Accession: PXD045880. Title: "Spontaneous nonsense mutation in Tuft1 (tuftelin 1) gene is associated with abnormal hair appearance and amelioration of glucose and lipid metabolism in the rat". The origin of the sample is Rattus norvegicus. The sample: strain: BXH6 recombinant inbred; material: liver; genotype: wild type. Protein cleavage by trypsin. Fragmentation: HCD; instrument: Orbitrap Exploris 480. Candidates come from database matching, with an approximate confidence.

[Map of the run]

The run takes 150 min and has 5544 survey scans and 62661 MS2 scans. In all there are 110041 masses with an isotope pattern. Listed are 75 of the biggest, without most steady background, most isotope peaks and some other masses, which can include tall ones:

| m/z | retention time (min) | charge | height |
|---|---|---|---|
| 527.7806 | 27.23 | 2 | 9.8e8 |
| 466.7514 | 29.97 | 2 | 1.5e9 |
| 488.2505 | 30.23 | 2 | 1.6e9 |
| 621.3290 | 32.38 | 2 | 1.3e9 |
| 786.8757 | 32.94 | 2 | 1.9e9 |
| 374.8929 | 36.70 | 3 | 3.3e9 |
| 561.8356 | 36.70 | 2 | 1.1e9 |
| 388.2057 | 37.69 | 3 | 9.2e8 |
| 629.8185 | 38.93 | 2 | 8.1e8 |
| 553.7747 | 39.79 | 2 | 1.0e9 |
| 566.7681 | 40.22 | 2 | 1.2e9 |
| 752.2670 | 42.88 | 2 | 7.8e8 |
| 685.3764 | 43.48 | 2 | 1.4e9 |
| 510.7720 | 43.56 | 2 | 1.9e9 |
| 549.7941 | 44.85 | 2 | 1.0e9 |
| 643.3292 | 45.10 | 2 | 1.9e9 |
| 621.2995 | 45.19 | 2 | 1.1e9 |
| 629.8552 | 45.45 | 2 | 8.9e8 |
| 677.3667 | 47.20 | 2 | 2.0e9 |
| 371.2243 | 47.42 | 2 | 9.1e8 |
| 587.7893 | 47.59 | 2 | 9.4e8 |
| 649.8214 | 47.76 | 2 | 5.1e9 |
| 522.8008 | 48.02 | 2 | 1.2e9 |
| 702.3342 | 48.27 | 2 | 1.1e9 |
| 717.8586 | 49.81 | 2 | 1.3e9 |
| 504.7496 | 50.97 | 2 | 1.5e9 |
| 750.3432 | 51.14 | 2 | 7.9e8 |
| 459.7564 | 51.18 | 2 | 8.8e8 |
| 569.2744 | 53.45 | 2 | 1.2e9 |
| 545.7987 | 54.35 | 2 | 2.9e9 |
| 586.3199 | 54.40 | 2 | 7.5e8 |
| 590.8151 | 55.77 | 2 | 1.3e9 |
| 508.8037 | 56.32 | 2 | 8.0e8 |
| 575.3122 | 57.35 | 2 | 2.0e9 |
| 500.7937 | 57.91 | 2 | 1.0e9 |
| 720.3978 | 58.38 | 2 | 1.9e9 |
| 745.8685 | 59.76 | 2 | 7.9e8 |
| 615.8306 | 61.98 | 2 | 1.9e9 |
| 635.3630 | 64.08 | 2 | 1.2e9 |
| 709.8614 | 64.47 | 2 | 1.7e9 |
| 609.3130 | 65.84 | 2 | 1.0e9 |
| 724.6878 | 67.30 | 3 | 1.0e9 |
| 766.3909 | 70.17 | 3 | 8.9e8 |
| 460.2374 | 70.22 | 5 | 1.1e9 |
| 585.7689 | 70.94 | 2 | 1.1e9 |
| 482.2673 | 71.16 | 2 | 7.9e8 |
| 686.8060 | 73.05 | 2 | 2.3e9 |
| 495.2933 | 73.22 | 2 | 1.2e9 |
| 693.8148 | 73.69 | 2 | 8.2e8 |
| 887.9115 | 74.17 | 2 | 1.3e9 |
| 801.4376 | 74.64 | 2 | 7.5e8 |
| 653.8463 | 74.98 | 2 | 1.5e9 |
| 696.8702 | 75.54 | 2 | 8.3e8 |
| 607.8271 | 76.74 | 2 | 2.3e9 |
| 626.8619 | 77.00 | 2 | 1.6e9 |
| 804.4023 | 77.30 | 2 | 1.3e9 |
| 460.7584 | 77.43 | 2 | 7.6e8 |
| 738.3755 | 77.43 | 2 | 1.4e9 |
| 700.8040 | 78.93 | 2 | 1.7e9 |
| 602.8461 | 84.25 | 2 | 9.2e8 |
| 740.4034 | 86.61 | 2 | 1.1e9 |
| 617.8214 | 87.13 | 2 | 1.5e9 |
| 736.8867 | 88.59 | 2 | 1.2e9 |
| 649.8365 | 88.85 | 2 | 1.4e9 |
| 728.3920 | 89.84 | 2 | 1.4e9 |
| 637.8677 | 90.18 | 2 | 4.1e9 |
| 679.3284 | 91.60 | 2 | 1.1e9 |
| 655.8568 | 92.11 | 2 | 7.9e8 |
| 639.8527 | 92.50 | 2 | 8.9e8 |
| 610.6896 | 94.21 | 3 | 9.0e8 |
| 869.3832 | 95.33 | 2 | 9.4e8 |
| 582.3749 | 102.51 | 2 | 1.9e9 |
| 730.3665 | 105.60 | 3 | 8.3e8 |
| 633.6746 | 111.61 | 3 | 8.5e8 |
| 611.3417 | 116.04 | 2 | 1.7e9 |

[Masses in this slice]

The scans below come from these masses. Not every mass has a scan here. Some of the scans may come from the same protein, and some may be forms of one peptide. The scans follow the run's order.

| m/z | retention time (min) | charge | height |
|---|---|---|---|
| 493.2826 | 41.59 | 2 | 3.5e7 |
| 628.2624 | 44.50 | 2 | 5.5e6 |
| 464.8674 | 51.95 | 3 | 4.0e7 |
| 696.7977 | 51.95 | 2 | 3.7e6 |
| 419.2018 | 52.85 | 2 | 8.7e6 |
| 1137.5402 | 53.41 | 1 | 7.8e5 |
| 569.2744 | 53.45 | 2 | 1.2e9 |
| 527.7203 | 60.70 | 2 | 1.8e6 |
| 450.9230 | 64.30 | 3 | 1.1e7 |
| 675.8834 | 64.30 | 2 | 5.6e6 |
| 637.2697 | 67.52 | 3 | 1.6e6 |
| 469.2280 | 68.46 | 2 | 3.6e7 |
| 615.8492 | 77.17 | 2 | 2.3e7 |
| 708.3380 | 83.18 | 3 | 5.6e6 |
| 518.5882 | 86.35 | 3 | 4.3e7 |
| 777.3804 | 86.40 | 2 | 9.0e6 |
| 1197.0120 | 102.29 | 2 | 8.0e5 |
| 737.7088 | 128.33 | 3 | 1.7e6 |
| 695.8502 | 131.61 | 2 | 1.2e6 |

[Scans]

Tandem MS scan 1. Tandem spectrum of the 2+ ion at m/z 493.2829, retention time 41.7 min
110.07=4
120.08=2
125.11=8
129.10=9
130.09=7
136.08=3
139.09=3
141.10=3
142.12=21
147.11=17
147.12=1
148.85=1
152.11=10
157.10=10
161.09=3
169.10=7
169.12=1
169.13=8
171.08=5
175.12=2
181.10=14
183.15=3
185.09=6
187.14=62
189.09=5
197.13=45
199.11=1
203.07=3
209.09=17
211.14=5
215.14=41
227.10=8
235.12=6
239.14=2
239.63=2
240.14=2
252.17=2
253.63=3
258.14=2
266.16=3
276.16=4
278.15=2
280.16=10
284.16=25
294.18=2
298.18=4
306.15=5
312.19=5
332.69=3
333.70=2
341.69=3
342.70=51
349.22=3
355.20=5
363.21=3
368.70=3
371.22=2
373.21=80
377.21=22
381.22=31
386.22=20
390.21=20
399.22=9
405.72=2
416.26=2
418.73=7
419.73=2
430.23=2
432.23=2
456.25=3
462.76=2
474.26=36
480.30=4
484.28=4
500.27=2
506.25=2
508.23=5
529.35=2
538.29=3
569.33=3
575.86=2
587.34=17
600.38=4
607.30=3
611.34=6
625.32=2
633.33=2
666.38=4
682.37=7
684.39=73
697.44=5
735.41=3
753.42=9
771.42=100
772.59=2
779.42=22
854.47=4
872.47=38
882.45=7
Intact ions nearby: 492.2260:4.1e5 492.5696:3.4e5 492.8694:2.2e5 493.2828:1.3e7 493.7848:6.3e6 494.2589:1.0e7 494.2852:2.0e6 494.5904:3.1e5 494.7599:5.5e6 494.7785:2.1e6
Fragment assignments: 147.11: y1, 276.16: y2, 373.21: y3, 474.26: y4, 587.34: y5, 684.39: y6, 342.70: y6^2, 771.42: y7, 386.22: y7^2, 872.47: y8, 215.14: b2, 399.22: b4, 129.10: y1-H2O, 130.09: y1-NH3, 258.14: y2-H2O, 355.20: y3-H2O, 456.25: y4-H2O, 569.33: y5-H2O, 666.38: y6-H2O, 333.70: y6-H2O^2, 753.42: y7-H2O, 377.21: y7-H2O^2, 197.13: b2-H2O, 284.16: b3-H2O, 187.14: a2, 484.28: precursor-H2O^2, 157.10: internal SP-CO, 161.09: internal TS-CO, 171.08: internal TS-H2O, 181.10: internal TP-H2O, 183.15: internal PL-CO, 185.09: internal SP, 189.09: internal TS, 199.11: internal TP, 209.09: internal PE-H2O, 211.14: internal PL, 227.10: internal PE, 280.16: internal SPL-H2O, 298.18: internal SPL, 312.19: internal PLT, 538.29: internal PLTPE
Peptide: LTSPLTPEK
Posterior probability: 0.99
From: Aldehyde oxidase 1 (Aox1, Q9Z0U5)

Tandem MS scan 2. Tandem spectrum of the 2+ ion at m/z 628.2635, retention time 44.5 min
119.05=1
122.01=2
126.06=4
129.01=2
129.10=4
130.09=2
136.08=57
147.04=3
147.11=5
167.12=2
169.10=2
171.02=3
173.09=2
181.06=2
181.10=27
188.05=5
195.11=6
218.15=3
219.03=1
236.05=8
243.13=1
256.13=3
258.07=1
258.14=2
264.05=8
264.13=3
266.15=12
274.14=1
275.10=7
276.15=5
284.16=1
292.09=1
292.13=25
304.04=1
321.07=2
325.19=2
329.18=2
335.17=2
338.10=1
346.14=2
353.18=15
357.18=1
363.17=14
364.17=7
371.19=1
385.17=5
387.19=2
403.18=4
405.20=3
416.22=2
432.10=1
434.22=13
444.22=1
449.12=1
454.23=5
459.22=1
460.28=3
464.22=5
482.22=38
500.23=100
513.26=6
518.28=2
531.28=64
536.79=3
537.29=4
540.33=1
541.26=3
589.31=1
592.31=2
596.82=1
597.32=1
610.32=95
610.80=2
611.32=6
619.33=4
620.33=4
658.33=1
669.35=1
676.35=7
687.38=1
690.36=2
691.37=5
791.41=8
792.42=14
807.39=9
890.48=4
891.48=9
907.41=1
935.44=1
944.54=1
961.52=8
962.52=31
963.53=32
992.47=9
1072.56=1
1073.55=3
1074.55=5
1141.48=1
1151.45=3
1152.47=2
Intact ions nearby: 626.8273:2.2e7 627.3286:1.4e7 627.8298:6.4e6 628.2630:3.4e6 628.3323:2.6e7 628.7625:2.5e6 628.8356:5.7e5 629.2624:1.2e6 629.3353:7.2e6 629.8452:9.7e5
Fragment assignments: 147.11: y1, 218.15: y2, 460.28: y4, 589.31: y5, 676.35: y6, 807.39: y7, 935.44: y8, 992.47: y9, 1141.48: y10, 264.05: b2, 321.07: b3, 129.10: y1-H2O, 130.09: y1-NH3, 329.18: y3-H2O, 459.22: y8-H2O^2, 304.04: b3-NH3, 432.10: b4-NH3, 236.05: a2
Peptide: NC[Methylthio]GQMSEIEAK
Posterior probability: 0.90
From: Talin 1 (Tln1, G3V852)

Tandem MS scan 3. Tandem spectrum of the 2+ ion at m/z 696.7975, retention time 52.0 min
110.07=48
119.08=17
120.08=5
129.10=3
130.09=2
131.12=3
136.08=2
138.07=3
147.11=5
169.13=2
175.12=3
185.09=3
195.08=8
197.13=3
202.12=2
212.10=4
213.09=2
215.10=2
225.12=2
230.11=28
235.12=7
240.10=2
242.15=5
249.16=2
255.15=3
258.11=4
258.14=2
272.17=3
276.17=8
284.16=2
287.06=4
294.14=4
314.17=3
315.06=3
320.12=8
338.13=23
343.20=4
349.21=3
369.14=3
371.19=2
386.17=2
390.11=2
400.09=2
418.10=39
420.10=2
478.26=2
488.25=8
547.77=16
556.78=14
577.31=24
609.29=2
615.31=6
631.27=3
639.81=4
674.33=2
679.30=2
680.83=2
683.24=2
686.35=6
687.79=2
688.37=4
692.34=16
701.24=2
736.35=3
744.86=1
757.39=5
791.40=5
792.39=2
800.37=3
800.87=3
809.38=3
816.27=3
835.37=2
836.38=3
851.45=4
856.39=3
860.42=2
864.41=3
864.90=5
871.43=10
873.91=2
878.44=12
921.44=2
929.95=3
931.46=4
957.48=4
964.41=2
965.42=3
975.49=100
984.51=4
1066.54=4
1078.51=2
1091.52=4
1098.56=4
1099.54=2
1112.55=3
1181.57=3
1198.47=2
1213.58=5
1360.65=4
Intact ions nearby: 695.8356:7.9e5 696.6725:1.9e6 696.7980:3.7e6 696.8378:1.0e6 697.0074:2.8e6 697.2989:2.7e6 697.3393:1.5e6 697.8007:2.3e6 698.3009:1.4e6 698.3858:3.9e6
Fragment assignments: 175.12: y1, 272.17: y2, 577.31: y5, 692.34: y6, 791.40: y7, 878.44: y8, 975.49: y9, 488.25: y9^2, 1112.55: y10, 556.78: y10^2, 631.27: y11^2, 418.10: b3, 255.15: y2-NH3, 674.33: y6-H2O, 860.42: y8-H2O, 957.48: y9-H2O, 547.77: y10-H2O^2, 400.09: b3-H2O, 683.24: b6-H2O, 390.11: a3, 687.79: precursor-H2O^2, 185.09: internal PS, 215.10: internal VD, 235.12: internal HP, 284.16: internal PSV, 287.06: internal C[Methylthio]H, 110.07: Imm-H, 120.08: Imm-F
Peptide: MC[Methylthio]HPSVDGFTPR
Posterior probability: 0.99
From: Carbamoyl-phosphate synthase [ammonia], mitochondrial (Cps1, P07756)

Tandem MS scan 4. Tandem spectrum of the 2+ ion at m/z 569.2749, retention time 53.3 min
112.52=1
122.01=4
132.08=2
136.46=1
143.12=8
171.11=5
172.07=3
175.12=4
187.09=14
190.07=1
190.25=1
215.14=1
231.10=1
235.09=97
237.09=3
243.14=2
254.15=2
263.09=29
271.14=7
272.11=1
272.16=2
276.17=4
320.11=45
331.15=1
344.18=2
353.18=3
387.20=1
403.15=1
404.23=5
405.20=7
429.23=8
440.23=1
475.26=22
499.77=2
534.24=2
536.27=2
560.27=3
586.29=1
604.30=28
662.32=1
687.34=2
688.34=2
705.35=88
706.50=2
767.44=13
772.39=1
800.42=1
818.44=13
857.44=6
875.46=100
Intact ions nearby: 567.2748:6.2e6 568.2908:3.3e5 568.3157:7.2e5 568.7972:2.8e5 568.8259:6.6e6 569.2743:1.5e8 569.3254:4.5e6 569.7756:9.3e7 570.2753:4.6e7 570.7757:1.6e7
Fragment assignments: 175.12: y1, 276.17: y2, 404.23: y3, 475.26: y4, 604.30: y5, 705.35: y6, 353.18: y6^2, 818.44: y7, 875.46: y8, 263.09: b2, 320.11: b3, 534.24: b5, 387.20: y3-NH3, 586.29: y5-H2O, 687.34: y6-H2O, 344.18: y6-H2O^2, 800.42: y7-H2O, 857.44: y8-H2O, 429.23: y8-H2O^2, 122.01: a1, 235.09: a2, 560.27: precursor-H2O^2, 143.12: internal LG-CO, 171.11: internal LG, 215.14: internal LT, 231.10: internal TE, 254.15: internal GLT-H2O, 272.16: internal GLT
Peptide: C[Methylthio]LGLTEAQTR
Posterior probability: 0.99
From: Carbamoyl-phosphate synthase [ammonia], mitochondrial (Cps1, P07756)

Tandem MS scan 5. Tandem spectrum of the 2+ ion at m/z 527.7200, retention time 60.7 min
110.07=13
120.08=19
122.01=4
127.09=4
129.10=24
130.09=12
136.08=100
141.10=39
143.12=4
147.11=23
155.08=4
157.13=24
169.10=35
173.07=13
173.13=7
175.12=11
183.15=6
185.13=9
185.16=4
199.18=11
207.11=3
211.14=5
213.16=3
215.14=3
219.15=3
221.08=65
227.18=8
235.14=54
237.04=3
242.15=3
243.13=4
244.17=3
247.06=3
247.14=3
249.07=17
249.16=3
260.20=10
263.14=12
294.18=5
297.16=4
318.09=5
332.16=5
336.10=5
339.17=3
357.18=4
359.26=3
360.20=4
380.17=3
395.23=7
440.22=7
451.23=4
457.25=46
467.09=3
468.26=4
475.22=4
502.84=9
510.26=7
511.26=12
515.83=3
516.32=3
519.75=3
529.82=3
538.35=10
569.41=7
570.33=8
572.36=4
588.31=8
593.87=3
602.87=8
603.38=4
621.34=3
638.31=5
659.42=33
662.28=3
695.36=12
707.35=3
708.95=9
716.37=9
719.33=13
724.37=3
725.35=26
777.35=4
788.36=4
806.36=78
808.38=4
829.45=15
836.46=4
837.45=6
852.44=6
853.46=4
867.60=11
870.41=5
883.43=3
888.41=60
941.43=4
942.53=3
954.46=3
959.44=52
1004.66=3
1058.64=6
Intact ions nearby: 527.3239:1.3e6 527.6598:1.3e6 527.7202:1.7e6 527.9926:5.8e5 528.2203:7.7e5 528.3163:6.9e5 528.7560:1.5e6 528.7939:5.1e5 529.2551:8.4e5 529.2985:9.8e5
Fragment assignments: 175.12: y1, 360.20: y3, 457.25: y4, 719.33: y6, 806.36: y7, 249.07: b2, 336.10: b3, 440.22: y4-NH3, 788.36: y7-H2O, 888.41: y8-NH3, 318.09: b3-H2O, 467.09: b4-H2O, 122.01: a1, 221.08: a2
Peptide: C[Methylthio]VSC[Methylthio]LPGQR
Posterior probability: 0.99
From: Talin 1 (Tln1, G3V852)

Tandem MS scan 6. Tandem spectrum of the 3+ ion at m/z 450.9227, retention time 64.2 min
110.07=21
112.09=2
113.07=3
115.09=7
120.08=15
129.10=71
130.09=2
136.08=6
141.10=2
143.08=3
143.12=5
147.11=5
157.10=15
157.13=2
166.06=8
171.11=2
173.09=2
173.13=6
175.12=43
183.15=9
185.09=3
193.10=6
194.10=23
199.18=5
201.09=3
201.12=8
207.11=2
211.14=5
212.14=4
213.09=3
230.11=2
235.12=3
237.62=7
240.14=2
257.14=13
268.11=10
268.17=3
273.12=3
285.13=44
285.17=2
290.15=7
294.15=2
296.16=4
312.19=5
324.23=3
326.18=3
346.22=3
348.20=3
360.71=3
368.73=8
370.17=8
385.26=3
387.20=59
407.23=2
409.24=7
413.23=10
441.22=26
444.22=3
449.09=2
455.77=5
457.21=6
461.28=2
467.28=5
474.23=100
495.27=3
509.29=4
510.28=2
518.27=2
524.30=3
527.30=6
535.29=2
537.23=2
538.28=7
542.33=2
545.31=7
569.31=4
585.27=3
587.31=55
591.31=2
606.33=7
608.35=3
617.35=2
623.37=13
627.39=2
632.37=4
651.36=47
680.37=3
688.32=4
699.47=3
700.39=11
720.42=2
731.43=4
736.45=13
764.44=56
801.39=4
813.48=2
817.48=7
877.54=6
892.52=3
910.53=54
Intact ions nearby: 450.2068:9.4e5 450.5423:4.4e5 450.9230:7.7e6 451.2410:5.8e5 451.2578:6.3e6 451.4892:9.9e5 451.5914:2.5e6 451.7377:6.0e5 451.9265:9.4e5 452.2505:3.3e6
Fragment assignments: 175.12: y1, 290.15: y2, 387.20: y3, 194.10: y3^2, 474.23: y4, 237.62: y4^2, 587.31: y5, 700.39: y6, 813.48: y7, 910.53: y8, 455.77: y8^2, 524.30: y9^2, 157.10: b2, 441.22: b4, 538.28: b5, 651.36: b6, 326.18: b6^2, 764.44: b7, 273.12: y2-NH3, 370.17: y3-NH3, 457.21: y4-NH3, 569.31: y5-H2O, 892.52: y8-H2O, 129.10: a2, 413.23: a4, 510.28: a5, 623.37: a6, 736.45: a7, 173.13: internal IS-CO, 183.15: internal PI-CO, 185.09: internal SP, 201.12: internal IS, 211.14: internal PI, 213.09: internal PD, 235.12: internal HP, 257.14: internal FH-CO, 285.13: internal FH, 324.23: internal PII, 348.20: internal HPI, 495.27: internal FHPI, 110.07: Imm-H, 112.09: Imm-R-NH3, 120.08: Imm-F
Peptide: GVFHPIIISPDR
Posterior probability: 0.99
From: Aldehyde oxidase 1 (Aox1, Q9Z0U5)

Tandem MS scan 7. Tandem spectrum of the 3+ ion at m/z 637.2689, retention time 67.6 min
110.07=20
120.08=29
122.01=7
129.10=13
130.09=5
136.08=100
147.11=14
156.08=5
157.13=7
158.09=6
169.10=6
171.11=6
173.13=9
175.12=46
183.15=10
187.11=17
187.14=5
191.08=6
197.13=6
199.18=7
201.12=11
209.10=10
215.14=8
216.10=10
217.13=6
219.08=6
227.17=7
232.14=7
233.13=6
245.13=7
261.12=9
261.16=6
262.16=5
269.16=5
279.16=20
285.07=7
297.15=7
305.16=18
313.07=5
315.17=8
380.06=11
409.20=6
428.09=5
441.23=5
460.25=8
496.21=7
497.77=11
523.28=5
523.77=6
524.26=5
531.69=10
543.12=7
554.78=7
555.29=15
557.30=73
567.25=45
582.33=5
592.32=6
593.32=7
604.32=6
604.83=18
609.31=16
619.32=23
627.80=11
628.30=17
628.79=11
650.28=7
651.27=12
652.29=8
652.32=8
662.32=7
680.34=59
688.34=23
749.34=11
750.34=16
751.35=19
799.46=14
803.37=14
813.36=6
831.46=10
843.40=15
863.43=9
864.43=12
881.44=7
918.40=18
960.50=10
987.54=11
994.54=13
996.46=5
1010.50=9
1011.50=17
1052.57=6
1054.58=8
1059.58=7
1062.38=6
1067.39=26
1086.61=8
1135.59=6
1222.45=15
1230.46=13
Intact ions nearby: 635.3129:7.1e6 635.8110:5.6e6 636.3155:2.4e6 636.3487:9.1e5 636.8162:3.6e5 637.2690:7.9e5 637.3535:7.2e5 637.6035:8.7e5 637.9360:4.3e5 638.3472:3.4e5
Fragment assignments: 175.12: y1, 460.25: y4, 557.30: y5, 279.16: y5^2, 688.34: y6, 803.37: y7, 918.40: y8, 1067.39: y9, 1230.46: y10, 209.10: b2, 496.21: b5, 567.25: b6, 680.34: b7, 843.40: b8, 1222.45: b11, 158.09: y1-NH3, 662.32: b7-H2O, 169.10: internal PA, 171.11: internal AV, 285.07: internal YC[Methylthio]-CO, 313.07: internal YC[Methylthio], 380.06: internal C[Methylthio]DD, 428.09: internal YC[Methylthio]D, 543.12: internal YC[Methylthio]DD, 110.07: Imm-H, 136.08: Imm-Y
Peptide: HATGEAIYC[Methylthio]DDMPAVDR
Posterior probability: 0.99
From: Aldehyde oxidase 1 (Aox1, Q9Z0U5)

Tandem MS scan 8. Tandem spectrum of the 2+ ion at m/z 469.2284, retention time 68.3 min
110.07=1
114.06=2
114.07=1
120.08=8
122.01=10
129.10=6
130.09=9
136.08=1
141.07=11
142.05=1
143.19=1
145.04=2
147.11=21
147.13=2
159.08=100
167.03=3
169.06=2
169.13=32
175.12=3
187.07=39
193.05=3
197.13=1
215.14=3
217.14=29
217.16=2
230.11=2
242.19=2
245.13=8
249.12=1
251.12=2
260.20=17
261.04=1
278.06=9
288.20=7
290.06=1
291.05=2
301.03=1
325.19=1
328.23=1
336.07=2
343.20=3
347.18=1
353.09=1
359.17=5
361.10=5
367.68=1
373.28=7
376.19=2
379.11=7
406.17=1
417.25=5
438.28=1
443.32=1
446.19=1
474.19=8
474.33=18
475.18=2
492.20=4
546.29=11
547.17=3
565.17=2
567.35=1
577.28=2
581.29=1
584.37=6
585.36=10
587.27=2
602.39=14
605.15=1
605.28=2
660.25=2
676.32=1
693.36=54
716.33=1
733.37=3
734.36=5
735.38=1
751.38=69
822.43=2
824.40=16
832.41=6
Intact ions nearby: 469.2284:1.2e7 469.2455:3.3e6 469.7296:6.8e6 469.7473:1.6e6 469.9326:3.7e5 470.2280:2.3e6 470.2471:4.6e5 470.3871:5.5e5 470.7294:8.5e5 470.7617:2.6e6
Fragment assignments: 147.11: y1, 260.20: y2, 373.28: y3, 474.33: y4, 602.39: y5, 751.38: y6, 376.19: y6^2, 187.07: b2, 336.07: b3, 565.17: b5, 129.10: y1-H2O, 130.09: y1-NH3, 242.19: y2-H2O, 584.37: y5-H2O, 585.36: y5-NH3, 733.37: y6-H2O, 734.36: y6-NH3, 367.68: y6-NH3^2, 169.06: b2-H2O, 547.17: b5-H2O, 660.25: b6-H2O, 159.08: a2, 197.13: internal TL-H2O, 215.14: internal TL, 230.11: internal QT, 278.06: internal C[Methylthio]Q, 325.19: internal QTL-H2O, 328.23: internal TLL, 343.20: internal QTL, 361.10: internal C[Methylthio]QT-H2O, 379.11: internal C[Methylthio]QT, 492.20: internal C[Methylthio]QTL
Peptide: DAC[Methylthio]QTLLK
Posterior probability: 0.99
From: Aldehyde oxidase 1 (Aox1, Q9Z0U5)

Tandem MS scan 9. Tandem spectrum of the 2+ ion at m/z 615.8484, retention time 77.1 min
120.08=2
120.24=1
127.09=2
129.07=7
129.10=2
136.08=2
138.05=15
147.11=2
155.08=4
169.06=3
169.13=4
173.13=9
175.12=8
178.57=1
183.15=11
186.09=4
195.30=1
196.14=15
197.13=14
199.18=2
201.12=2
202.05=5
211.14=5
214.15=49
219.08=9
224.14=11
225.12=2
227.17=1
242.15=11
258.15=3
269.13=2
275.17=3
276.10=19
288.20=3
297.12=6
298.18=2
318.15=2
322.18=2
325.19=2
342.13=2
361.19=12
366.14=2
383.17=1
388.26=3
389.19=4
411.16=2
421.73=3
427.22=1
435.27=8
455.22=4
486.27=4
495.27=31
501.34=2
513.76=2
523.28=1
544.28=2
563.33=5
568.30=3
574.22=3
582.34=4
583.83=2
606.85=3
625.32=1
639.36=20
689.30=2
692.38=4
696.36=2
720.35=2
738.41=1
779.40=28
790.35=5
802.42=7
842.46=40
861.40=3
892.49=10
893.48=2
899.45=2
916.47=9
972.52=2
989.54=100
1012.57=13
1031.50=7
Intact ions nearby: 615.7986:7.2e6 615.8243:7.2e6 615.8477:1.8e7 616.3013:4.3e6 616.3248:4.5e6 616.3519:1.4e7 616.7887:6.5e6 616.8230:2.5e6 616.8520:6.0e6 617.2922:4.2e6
Fragment assignments: 175.12: y1, 288.20: y2, 435.27: y3, 563.33: y4, 692.38: y5, 779.40: y6, 892.49: y7, 989.54: y8, 495.27: y8^2, 242.15: b2, 972.52: y8-NH3, 486.27: y8-H2O^2, 224.14: b2-H2O, 225.12: b2-NH3, 322.18: b3-NH3, 214.15: a2, 606.85: precursor-H2O^2, 173.13: internal LS-CO, 183.15: internal IP-CO, 201.12: internal LS, 211.14: internal IP, 427.22: internal PLSE, 120.08: Imm-F
Peptide: QIPLSEQFLR
Posterior probability: 0.99
From: Aldehyde oxidase 1 (Aox1, Q9Z0U5)

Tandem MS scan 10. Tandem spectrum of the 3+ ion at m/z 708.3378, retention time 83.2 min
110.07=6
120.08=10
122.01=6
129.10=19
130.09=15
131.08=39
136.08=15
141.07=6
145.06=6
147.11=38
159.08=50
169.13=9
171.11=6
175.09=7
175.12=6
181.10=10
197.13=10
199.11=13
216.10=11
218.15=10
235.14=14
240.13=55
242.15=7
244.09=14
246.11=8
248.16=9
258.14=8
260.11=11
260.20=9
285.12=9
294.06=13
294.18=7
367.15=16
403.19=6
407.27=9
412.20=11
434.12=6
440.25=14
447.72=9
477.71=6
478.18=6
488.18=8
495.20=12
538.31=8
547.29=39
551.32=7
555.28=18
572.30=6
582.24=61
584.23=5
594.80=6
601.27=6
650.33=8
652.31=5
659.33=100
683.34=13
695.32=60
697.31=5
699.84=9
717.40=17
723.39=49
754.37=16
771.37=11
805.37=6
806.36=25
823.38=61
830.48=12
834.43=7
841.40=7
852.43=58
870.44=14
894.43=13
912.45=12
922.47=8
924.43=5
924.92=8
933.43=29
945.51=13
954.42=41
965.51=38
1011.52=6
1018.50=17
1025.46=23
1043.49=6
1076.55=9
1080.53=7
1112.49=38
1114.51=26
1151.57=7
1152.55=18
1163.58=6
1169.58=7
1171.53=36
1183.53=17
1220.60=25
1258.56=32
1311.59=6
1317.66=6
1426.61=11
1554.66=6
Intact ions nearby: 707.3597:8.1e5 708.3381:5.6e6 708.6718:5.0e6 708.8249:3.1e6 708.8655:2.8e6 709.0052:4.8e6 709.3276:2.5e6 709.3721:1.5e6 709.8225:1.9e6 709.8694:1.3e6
Fragment assignments: 147.11: y1, 218.15: y2, 367.15: y3, 495.20: y4, 582.24: y5, 695.32: y6, 823.38: y7, 412.20: y7^2, 954.42: y8, 477.71: y8^2, 1025.46: y9, 1112.49: y10, 1183.53: y11, 1311.59: y12, 1426.61: y13, 1554.66: y14, 933.43: y17^2, 159.08: b2, 258.14: b3, 1011.52: b10, 1169.58: b12, 129.10: y1-H2O, 130.09: y1-NH3, 478.18: y4-NH3, 805.37: y7-H2O, 806.36: y7-NH3, 403.19: y7-H2O^2, 924.43: y17-H2O^2, 924.92: y17-NH3^2, 141.07: b2-H2O, 240.13: b3-H2O, 551.32: b6-H2O, 922.47: b9-H2O, 1080.53: b11-H2O, 1151.57: b12-H2O, 1152.55: b12-NH3, 131.08: a2, 169.13: internal VP-CO, 171.11: internal PT-CO, 181.10: internal PT-H2O, 197.13: internal VP, 199.11: internal PT, 216.10: internal SQ, 242.15: internal IQ, 244.09: internal QD, 260.11: internal MQ, 440.25: internal PTIQ, 555.28: internal PTIQD, 683.34: internal PTIQDQ
Peptide: ASVPTIQDQASAMQLSQC[Methylthio]AK
Posterior probability: 0.99
From: Talin 1 (Tln1, G3V852)

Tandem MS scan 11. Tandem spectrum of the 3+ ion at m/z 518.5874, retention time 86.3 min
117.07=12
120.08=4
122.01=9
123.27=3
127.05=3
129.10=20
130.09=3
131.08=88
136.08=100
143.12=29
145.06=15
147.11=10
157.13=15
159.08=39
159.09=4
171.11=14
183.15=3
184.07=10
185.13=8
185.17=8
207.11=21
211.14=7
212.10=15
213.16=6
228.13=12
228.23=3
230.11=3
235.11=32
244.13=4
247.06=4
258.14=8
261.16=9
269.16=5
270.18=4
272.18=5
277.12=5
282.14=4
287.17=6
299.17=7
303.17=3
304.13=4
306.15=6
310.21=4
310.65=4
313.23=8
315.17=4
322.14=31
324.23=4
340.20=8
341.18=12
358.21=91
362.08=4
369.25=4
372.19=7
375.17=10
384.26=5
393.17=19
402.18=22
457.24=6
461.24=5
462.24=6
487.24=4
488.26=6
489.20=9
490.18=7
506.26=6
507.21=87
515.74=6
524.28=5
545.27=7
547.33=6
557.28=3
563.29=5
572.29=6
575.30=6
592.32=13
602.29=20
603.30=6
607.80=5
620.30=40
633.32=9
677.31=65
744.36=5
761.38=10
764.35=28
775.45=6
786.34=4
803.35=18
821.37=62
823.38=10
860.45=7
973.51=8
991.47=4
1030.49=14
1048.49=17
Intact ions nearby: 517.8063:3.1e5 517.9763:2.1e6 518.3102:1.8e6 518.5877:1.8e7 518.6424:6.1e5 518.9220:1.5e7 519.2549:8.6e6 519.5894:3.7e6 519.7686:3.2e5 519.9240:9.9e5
Fragment assignments: 147.11: y1, 261.16: y2, 131.08: y2^2, 358.21: y3, 507.21: y4, 310.65: y5^2, 677.31: y6, 764.35: y7, 821.37: y8, 991.47: y10, 1048.49: y11, 159.08: b2, 322.14: b3, 393.17: b4, 506.26: b5, 563.29: b6, 620.30: b7, 129.10: y1-H2O, 130.09: y1-NH3, 244.13: y2-NH3, 340.20: y3-H2O, 341.18: y3-NH3, 490.18: y4-NH3, 803.35: y8-H2O, 402.18: y8-H2O^2, 487.24: y10-H2O^2, 1030.49: y11-H2O, 515.74: y11-H2O^2, 572.29: y12-H2O^2, 607.80: y13-H2O^2, 304.13: b3-H2O, 375.17: b4-H2O, 488.26: b5-H2O, 545.27: b6-H2O, 602.29: b7-H2O, 117.07: internal GS-CO, 127.05: internal GS-H2O, 143.12: internal LG-CO, 145.06: internal GS, 157.13: internal AL-CO, 171.11: internal LG, 185.13: internal AL, 207.11: internal AY-CO, 212.10: internal PN, 228.13: internal LGG, 235.11: internal AY, 247.06: internal C[Methylthio]P, 258.14: internal LGS, 299.17: internal ALGG, 306.15: internal AYA, 315.17: internal GLGS, 136.08: Imm-Y
Peptide: SAYALGGLGSGIC[Methylthio]PNK
Posterior probability: 0.99
From: Carbamoyl-phosphate synthase [ammonia], mitochondrial (Cps1, P07756)
Probably co-isolated: VLGVPIIVQASQAEK, charge 3, m/z 517.98; its peaks: 213.16: b2, 270.18: b3, 369.25: b4, 633.32: y6, 761.38: y7, 860.45: y8

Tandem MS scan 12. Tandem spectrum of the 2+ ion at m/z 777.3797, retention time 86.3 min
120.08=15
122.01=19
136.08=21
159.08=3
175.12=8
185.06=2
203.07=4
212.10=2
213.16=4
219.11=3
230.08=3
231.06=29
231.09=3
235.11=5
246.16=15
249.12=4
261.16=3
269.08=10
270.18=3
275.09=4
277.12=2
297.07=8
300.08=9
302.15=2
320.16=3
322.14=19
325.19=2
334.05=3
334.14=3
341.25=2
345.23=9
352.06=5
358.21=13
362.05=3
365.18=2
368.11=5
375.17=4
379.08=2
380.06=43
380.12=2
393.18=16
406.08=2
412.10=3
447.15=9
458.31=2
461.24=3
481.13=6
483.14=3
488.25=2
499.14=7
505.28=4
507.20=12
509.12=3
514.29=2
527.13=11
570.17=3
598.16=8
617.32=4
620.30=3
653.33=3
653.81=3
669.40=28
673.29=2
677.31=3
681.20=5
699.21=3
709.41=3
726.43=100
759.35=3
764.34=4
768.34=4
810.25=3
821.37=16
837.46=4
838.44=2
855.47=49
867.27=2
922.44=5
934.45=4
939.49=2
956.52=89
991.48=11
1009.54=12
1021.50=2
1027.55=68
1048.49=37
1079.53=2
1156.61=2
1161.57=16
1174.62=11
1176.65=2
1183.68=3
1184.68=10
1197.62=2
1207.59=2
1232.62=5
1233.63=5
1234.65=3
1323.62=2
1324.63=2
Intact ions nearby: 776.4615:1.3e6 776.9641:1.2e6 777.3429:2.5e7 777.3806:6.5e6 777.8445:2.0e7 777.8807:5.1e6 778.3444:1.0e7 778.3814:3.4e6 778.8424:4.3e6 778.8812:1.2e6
Same neutral mass as scan 11, at another charge and at about the same time. Shared peaks include scan 11's y2, y3, y4, y6, y7, y8, y10 and y11.
Fragment assignments: 261.16: y2, 358.21: y3, 507.20: y4, 677.31: y6, 764.34: y7, 821.37: y8, 991.48: y10, 1048.49: y11, 1161.57: y12, 1232.62: y13, 159.08: b2, 322.14: b3, 393.18: b4, 620.30: b7, 375.17: b4-H2O, 488.25: b5-H2O, 365.18: a4, 136.08: Imm-Y, 1233.63: y13 isotope
Peptide: SAYALGGLGSGIC[Methylthio]PNK
Posterior probability: 0.99
From: Carbamoyl-phosphate synthase [ammonia], mitochondrial (Cps1, P07756)

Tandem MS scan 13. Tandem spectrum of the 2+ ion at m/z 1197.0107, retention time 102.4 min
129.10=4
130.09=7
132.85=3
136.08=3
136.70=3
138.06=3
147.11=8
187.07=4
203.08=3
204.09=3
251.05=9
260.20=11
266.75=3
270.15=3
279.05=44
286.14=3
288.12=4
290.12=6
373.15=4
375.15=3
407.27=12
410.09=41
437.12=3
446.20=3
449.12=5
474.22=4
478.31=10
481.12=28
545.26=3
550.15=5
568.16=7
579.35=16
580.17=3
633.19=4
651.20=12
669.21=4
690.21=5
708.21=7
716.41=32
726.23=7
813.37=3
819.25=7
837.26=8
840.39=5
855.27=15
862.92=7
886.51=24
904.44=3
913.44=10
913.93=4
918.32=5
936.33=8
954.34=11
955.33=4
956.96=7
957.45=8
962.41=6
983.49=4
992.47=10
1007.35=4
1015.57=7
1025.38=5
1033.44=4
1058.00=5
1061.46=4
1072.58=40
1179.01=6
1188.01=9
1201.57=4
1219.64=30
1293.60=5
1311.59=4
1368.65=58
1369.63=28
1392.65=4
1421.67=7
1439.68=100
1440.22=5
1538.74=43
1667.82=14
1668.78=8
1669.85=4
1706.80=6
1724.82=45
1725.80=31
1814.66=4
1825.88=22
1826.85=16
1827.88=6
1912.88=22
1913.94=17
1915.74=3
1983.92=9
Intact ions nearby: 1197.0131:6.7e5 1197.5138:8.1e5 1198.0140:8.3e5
Fragment assignments: 147.11: y1, 260.20: y2, 407.27: y3, 478.31: y4, 579.35: y5, 716.41: y6, 886.51: y8, 1015.57: y9, 1072.58: y10, 1219.64: y11, 1368.65: y12, 1439.68: y13, 1538.74: y14, 1667.82: y15, 1724.82: y16, 862.92: y16^2, 1825.88: y17, 913.44: y17^2, 1912.88: y18, 956.96: y18^2, 1983.92: y19, 992.47: y19^2, 1058.00: y20^2, 279.05: b2, 410.09: b3, 481.12: b4, 568.16: b5, 669.21: b6, 726.23: b7, 855.27: b8, 954.34: b9, 1025.38: b10, 1814.66: b17, 1915.74: b18, 129.10: y1-H2O, 130.09: y1-NH3, 1421.67: y13-H2O, 1706.80: y16-H2O, 904.44: y17-H2O^2, 550.15: b5-H2O, 651.20: b6-H2O, 708.21: b7-H2O, 837.26: b8-H2O, 936.33: b9-H2O, 1007.35: b10-H2O, 251.05: a2, 1188.01: precursor-H2O^2, 187.07: internal GE, 203.08: internal MA, 286.14: internal GEV, 288.12: internal TGE, 290.12: internal MAS, 375.15: internal STGE, 957.45: y18^2 isotope
Peptide: C[Methylthio]EMASTGEVAC[Methylthio]FGEGIHTAFLK
Posterior probability: 0.99
From: Carbamoyl-phosphate synthase [ammonia], mitochondrial (Cps1, P07756)

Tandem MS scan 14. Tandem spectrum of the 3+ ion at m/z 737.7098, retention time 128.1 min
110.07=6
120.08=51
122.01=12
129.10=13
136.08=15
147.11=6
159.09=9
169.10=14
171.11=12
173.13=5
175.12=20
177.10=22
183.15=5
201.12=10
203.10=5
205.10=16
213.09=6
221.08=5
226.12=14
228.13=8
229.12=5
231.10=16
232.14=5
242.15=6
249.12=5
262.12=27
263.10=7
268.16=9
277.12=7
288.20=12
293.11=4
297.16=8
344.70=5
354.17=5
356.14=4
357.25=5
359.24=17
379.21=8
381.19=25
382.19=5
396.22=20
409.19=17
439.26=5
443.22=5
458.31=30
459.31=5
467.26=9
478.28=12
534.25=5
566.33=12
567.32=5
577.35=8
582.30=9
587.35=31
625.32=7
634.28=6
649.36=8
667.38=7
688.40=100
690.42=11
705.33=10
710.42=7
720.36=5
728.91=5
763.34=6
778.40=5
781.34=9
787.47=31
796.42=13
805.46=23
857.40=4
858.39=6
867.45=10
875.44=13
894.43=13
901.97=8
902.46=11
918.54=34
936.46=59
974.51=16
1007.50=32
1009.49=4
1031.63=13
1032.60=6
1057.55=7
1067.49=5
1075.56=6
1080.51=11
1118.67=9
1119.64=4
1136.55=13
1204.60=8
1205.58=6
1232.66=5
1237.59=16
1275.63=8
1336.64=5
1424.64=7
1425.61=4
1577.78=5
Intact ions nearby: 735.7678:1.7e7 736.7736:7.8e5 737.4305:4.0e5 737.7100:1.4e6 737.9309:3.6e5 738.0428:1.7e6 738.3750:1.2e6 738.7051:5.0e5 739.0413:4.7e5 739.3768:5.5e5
Fragment assignments: 175.12: y1, 288.20: y2, 359.24: y3, 458.31: y4, 587.35: y5, 688.40: y6, 344.70: y6^2, 787.47: y7, 936.46: y8, 1007.50: y9, 1136.55: y10, 1237.59: y11, 901.97: y17^2, 205.10: b2, 262.12: b3, 409.19: b4, 705.33: b7, 875.44: b9, 974.51: b10, 1075.56: b11, 1204.60: b12, 1275.63: b13, 1424.64: b14, 1057.55: b11-H2O, 177.10: a2, 381.19: a4, 171.11: internal GL, 173.13: internal VT-CO, 201.12: internal VT, 203.10: internal TE-CO, 213.09: internal TE-H2O, 226.12: internal PQ, 229.12: internal EV, 231.10: internal TE, 242.15: internal AGL, 297.16: internal PQA, 467.26: internal PQAGL, 566.33: internal PQAGLV, 120.08: Imm-F, 902.46: y17^2 isotope
Peptide: GFGFPQAGLVTEAC[Methylthio]VTEVAIR
Posterior probability: 0.90
From: Aldehyde oxidase 1 (Aox1, Q9Z0U5)

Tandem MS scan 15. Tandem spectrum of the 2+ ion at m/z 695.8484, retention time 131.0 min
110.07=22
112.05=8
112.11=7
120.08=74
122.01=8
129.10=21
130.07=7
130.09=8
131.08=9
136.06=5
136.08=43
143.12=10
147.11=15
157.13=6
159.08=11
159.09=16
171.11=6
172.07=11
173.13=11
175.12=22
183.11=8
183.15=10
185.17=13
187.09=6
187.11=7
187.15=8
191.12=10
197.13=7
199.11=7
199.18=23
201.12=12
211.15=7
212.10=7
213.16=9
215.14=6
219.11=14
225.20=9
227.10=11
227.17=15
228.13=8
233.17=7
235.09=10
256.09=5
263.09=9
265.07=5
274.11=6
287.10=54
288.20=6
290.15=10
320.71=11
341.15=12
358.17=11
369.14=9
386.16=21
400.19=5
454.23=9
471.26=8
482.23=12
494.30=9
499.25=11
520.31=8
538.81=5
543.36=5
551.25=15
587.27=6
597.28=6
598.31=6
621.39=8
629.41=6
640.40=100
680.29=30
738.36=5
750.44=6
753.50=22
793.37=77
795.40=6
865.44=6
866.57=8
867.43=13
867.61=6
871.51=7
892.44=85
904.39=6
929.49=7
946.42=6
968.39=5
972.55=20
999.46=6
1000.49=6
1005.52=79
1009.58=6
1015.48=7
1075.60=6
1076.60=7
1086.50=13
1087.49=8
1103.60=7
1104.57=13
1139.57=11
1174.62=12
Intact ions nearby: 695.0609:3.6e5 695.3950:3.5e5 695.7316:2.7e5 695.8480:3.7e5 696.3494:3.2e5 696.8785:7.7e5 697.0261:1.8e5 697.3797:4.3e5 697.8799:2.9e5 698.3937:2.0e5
Fragment assignments: 175.12: y1, 288.20: y2, 551.25: y4, 680.29: y5, 793.37: y6, 892.44: y7, 1005.52: y8, 1104.57: y9, 172.07: b2, 287.10: b3, 386.16: b4, 499.25: b5, 598.31: b6, 369.14: b4-NH3, 482.23: b5-NH3, 358.17: a4, 471.26: a5
Peptide: GNDVLVIEC[Methylthio]NLR
Posterior probability: 0.99
From: Carbamoyl-phosphate synthase [ammonia], mitochondrial (Cps1, P07756)

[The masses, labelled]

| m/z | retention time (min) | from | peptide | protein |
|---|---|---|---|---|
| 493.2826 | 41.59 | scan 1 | LTSPLTPEK | Aox1 |
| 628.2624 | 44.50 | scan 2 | NC[Methylthio]GQMSEIEAK | Tln1 |
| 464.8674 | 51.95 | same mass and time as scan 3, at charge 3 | MC[Methylthio]HPSVDGFTPR | Cps1 |
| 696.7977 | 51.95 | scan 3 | MC[Methylthio]HPSVDGFTPR | Cps1 |
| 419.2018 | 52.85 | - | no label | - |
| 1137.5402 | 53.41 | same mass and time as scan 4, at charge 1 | C[Methylthio]LGLTEAQTR | Cps1 |
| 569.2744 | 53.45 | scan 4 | C[Methylthio]LGLTEAQTR | Cps1 |
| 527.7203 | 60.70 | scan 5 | C[Methylthio]VSC[Methylthio]LPGQR | Tln1 |
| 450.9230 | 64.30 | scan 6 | GVFHPIIISPDR | Aox1 |
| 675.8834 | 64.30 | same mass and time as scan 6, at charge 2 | GVFHPIIISPDR | Aox1 |
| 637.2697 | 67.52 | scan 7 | HATGEAIYC[Methylthio]DDMPAVDR | Aox1 |
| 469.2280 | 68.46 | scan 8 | DAC[Methylthio]QTLLK | Aox1 |
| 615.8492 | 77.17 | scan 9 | QIPLSEQFLR | Aox1 |
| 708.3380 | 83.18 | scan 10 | ASVPTIQDQASAMQLSQC[Methylthio]AK | Tln1 |
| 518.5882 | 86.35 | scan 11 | SAYALGGLGSGIC[Methylthio]PNK | Cps1 |
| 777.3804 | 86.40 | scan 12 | SAYALGGLGSGIC[Methylthio]PNK | Cps1 |
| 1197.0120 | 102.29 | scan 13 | C[Methylthio]EMASTGEVAC[Methylthio]FGEGIHTAFLK | Cps1 |
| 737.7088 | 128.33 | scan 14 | GFGFPQAGLVTEAC[Methylthio]VTEVAIR | Aox1 |
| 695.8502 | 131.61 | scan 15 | GNDVLVIEC[Methylthio]NLR | Cps1 |

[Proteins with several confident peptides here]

- Scans 1, 6, 7, 8, 9 and 14: 6 peptides of Aldehyde oxidase 1 (Aox1, Q9Z0U5). These scans cover residues 278-289, 388-397, 591-607, 917-937, 1096-1103 and 1297-1305 of its 1333 residues.
- Scans 2, 5 and 10: 3 peptides of Talin 1 (Tln1, G3V852). These scans cover residues 285-295, 1055-1074 and 1248-1256 of its 2590 residues.
- Scans 3, 4, 11, 12, 13 and 15: 5 peptides of Carbamoyl-phosphate synthase [ammonia], mitochondrial (Cps1, P07756). These scans cover residues 588-603, 815-826, 920-929, 1248-1259 and 1327-1348 of its 1500 residues.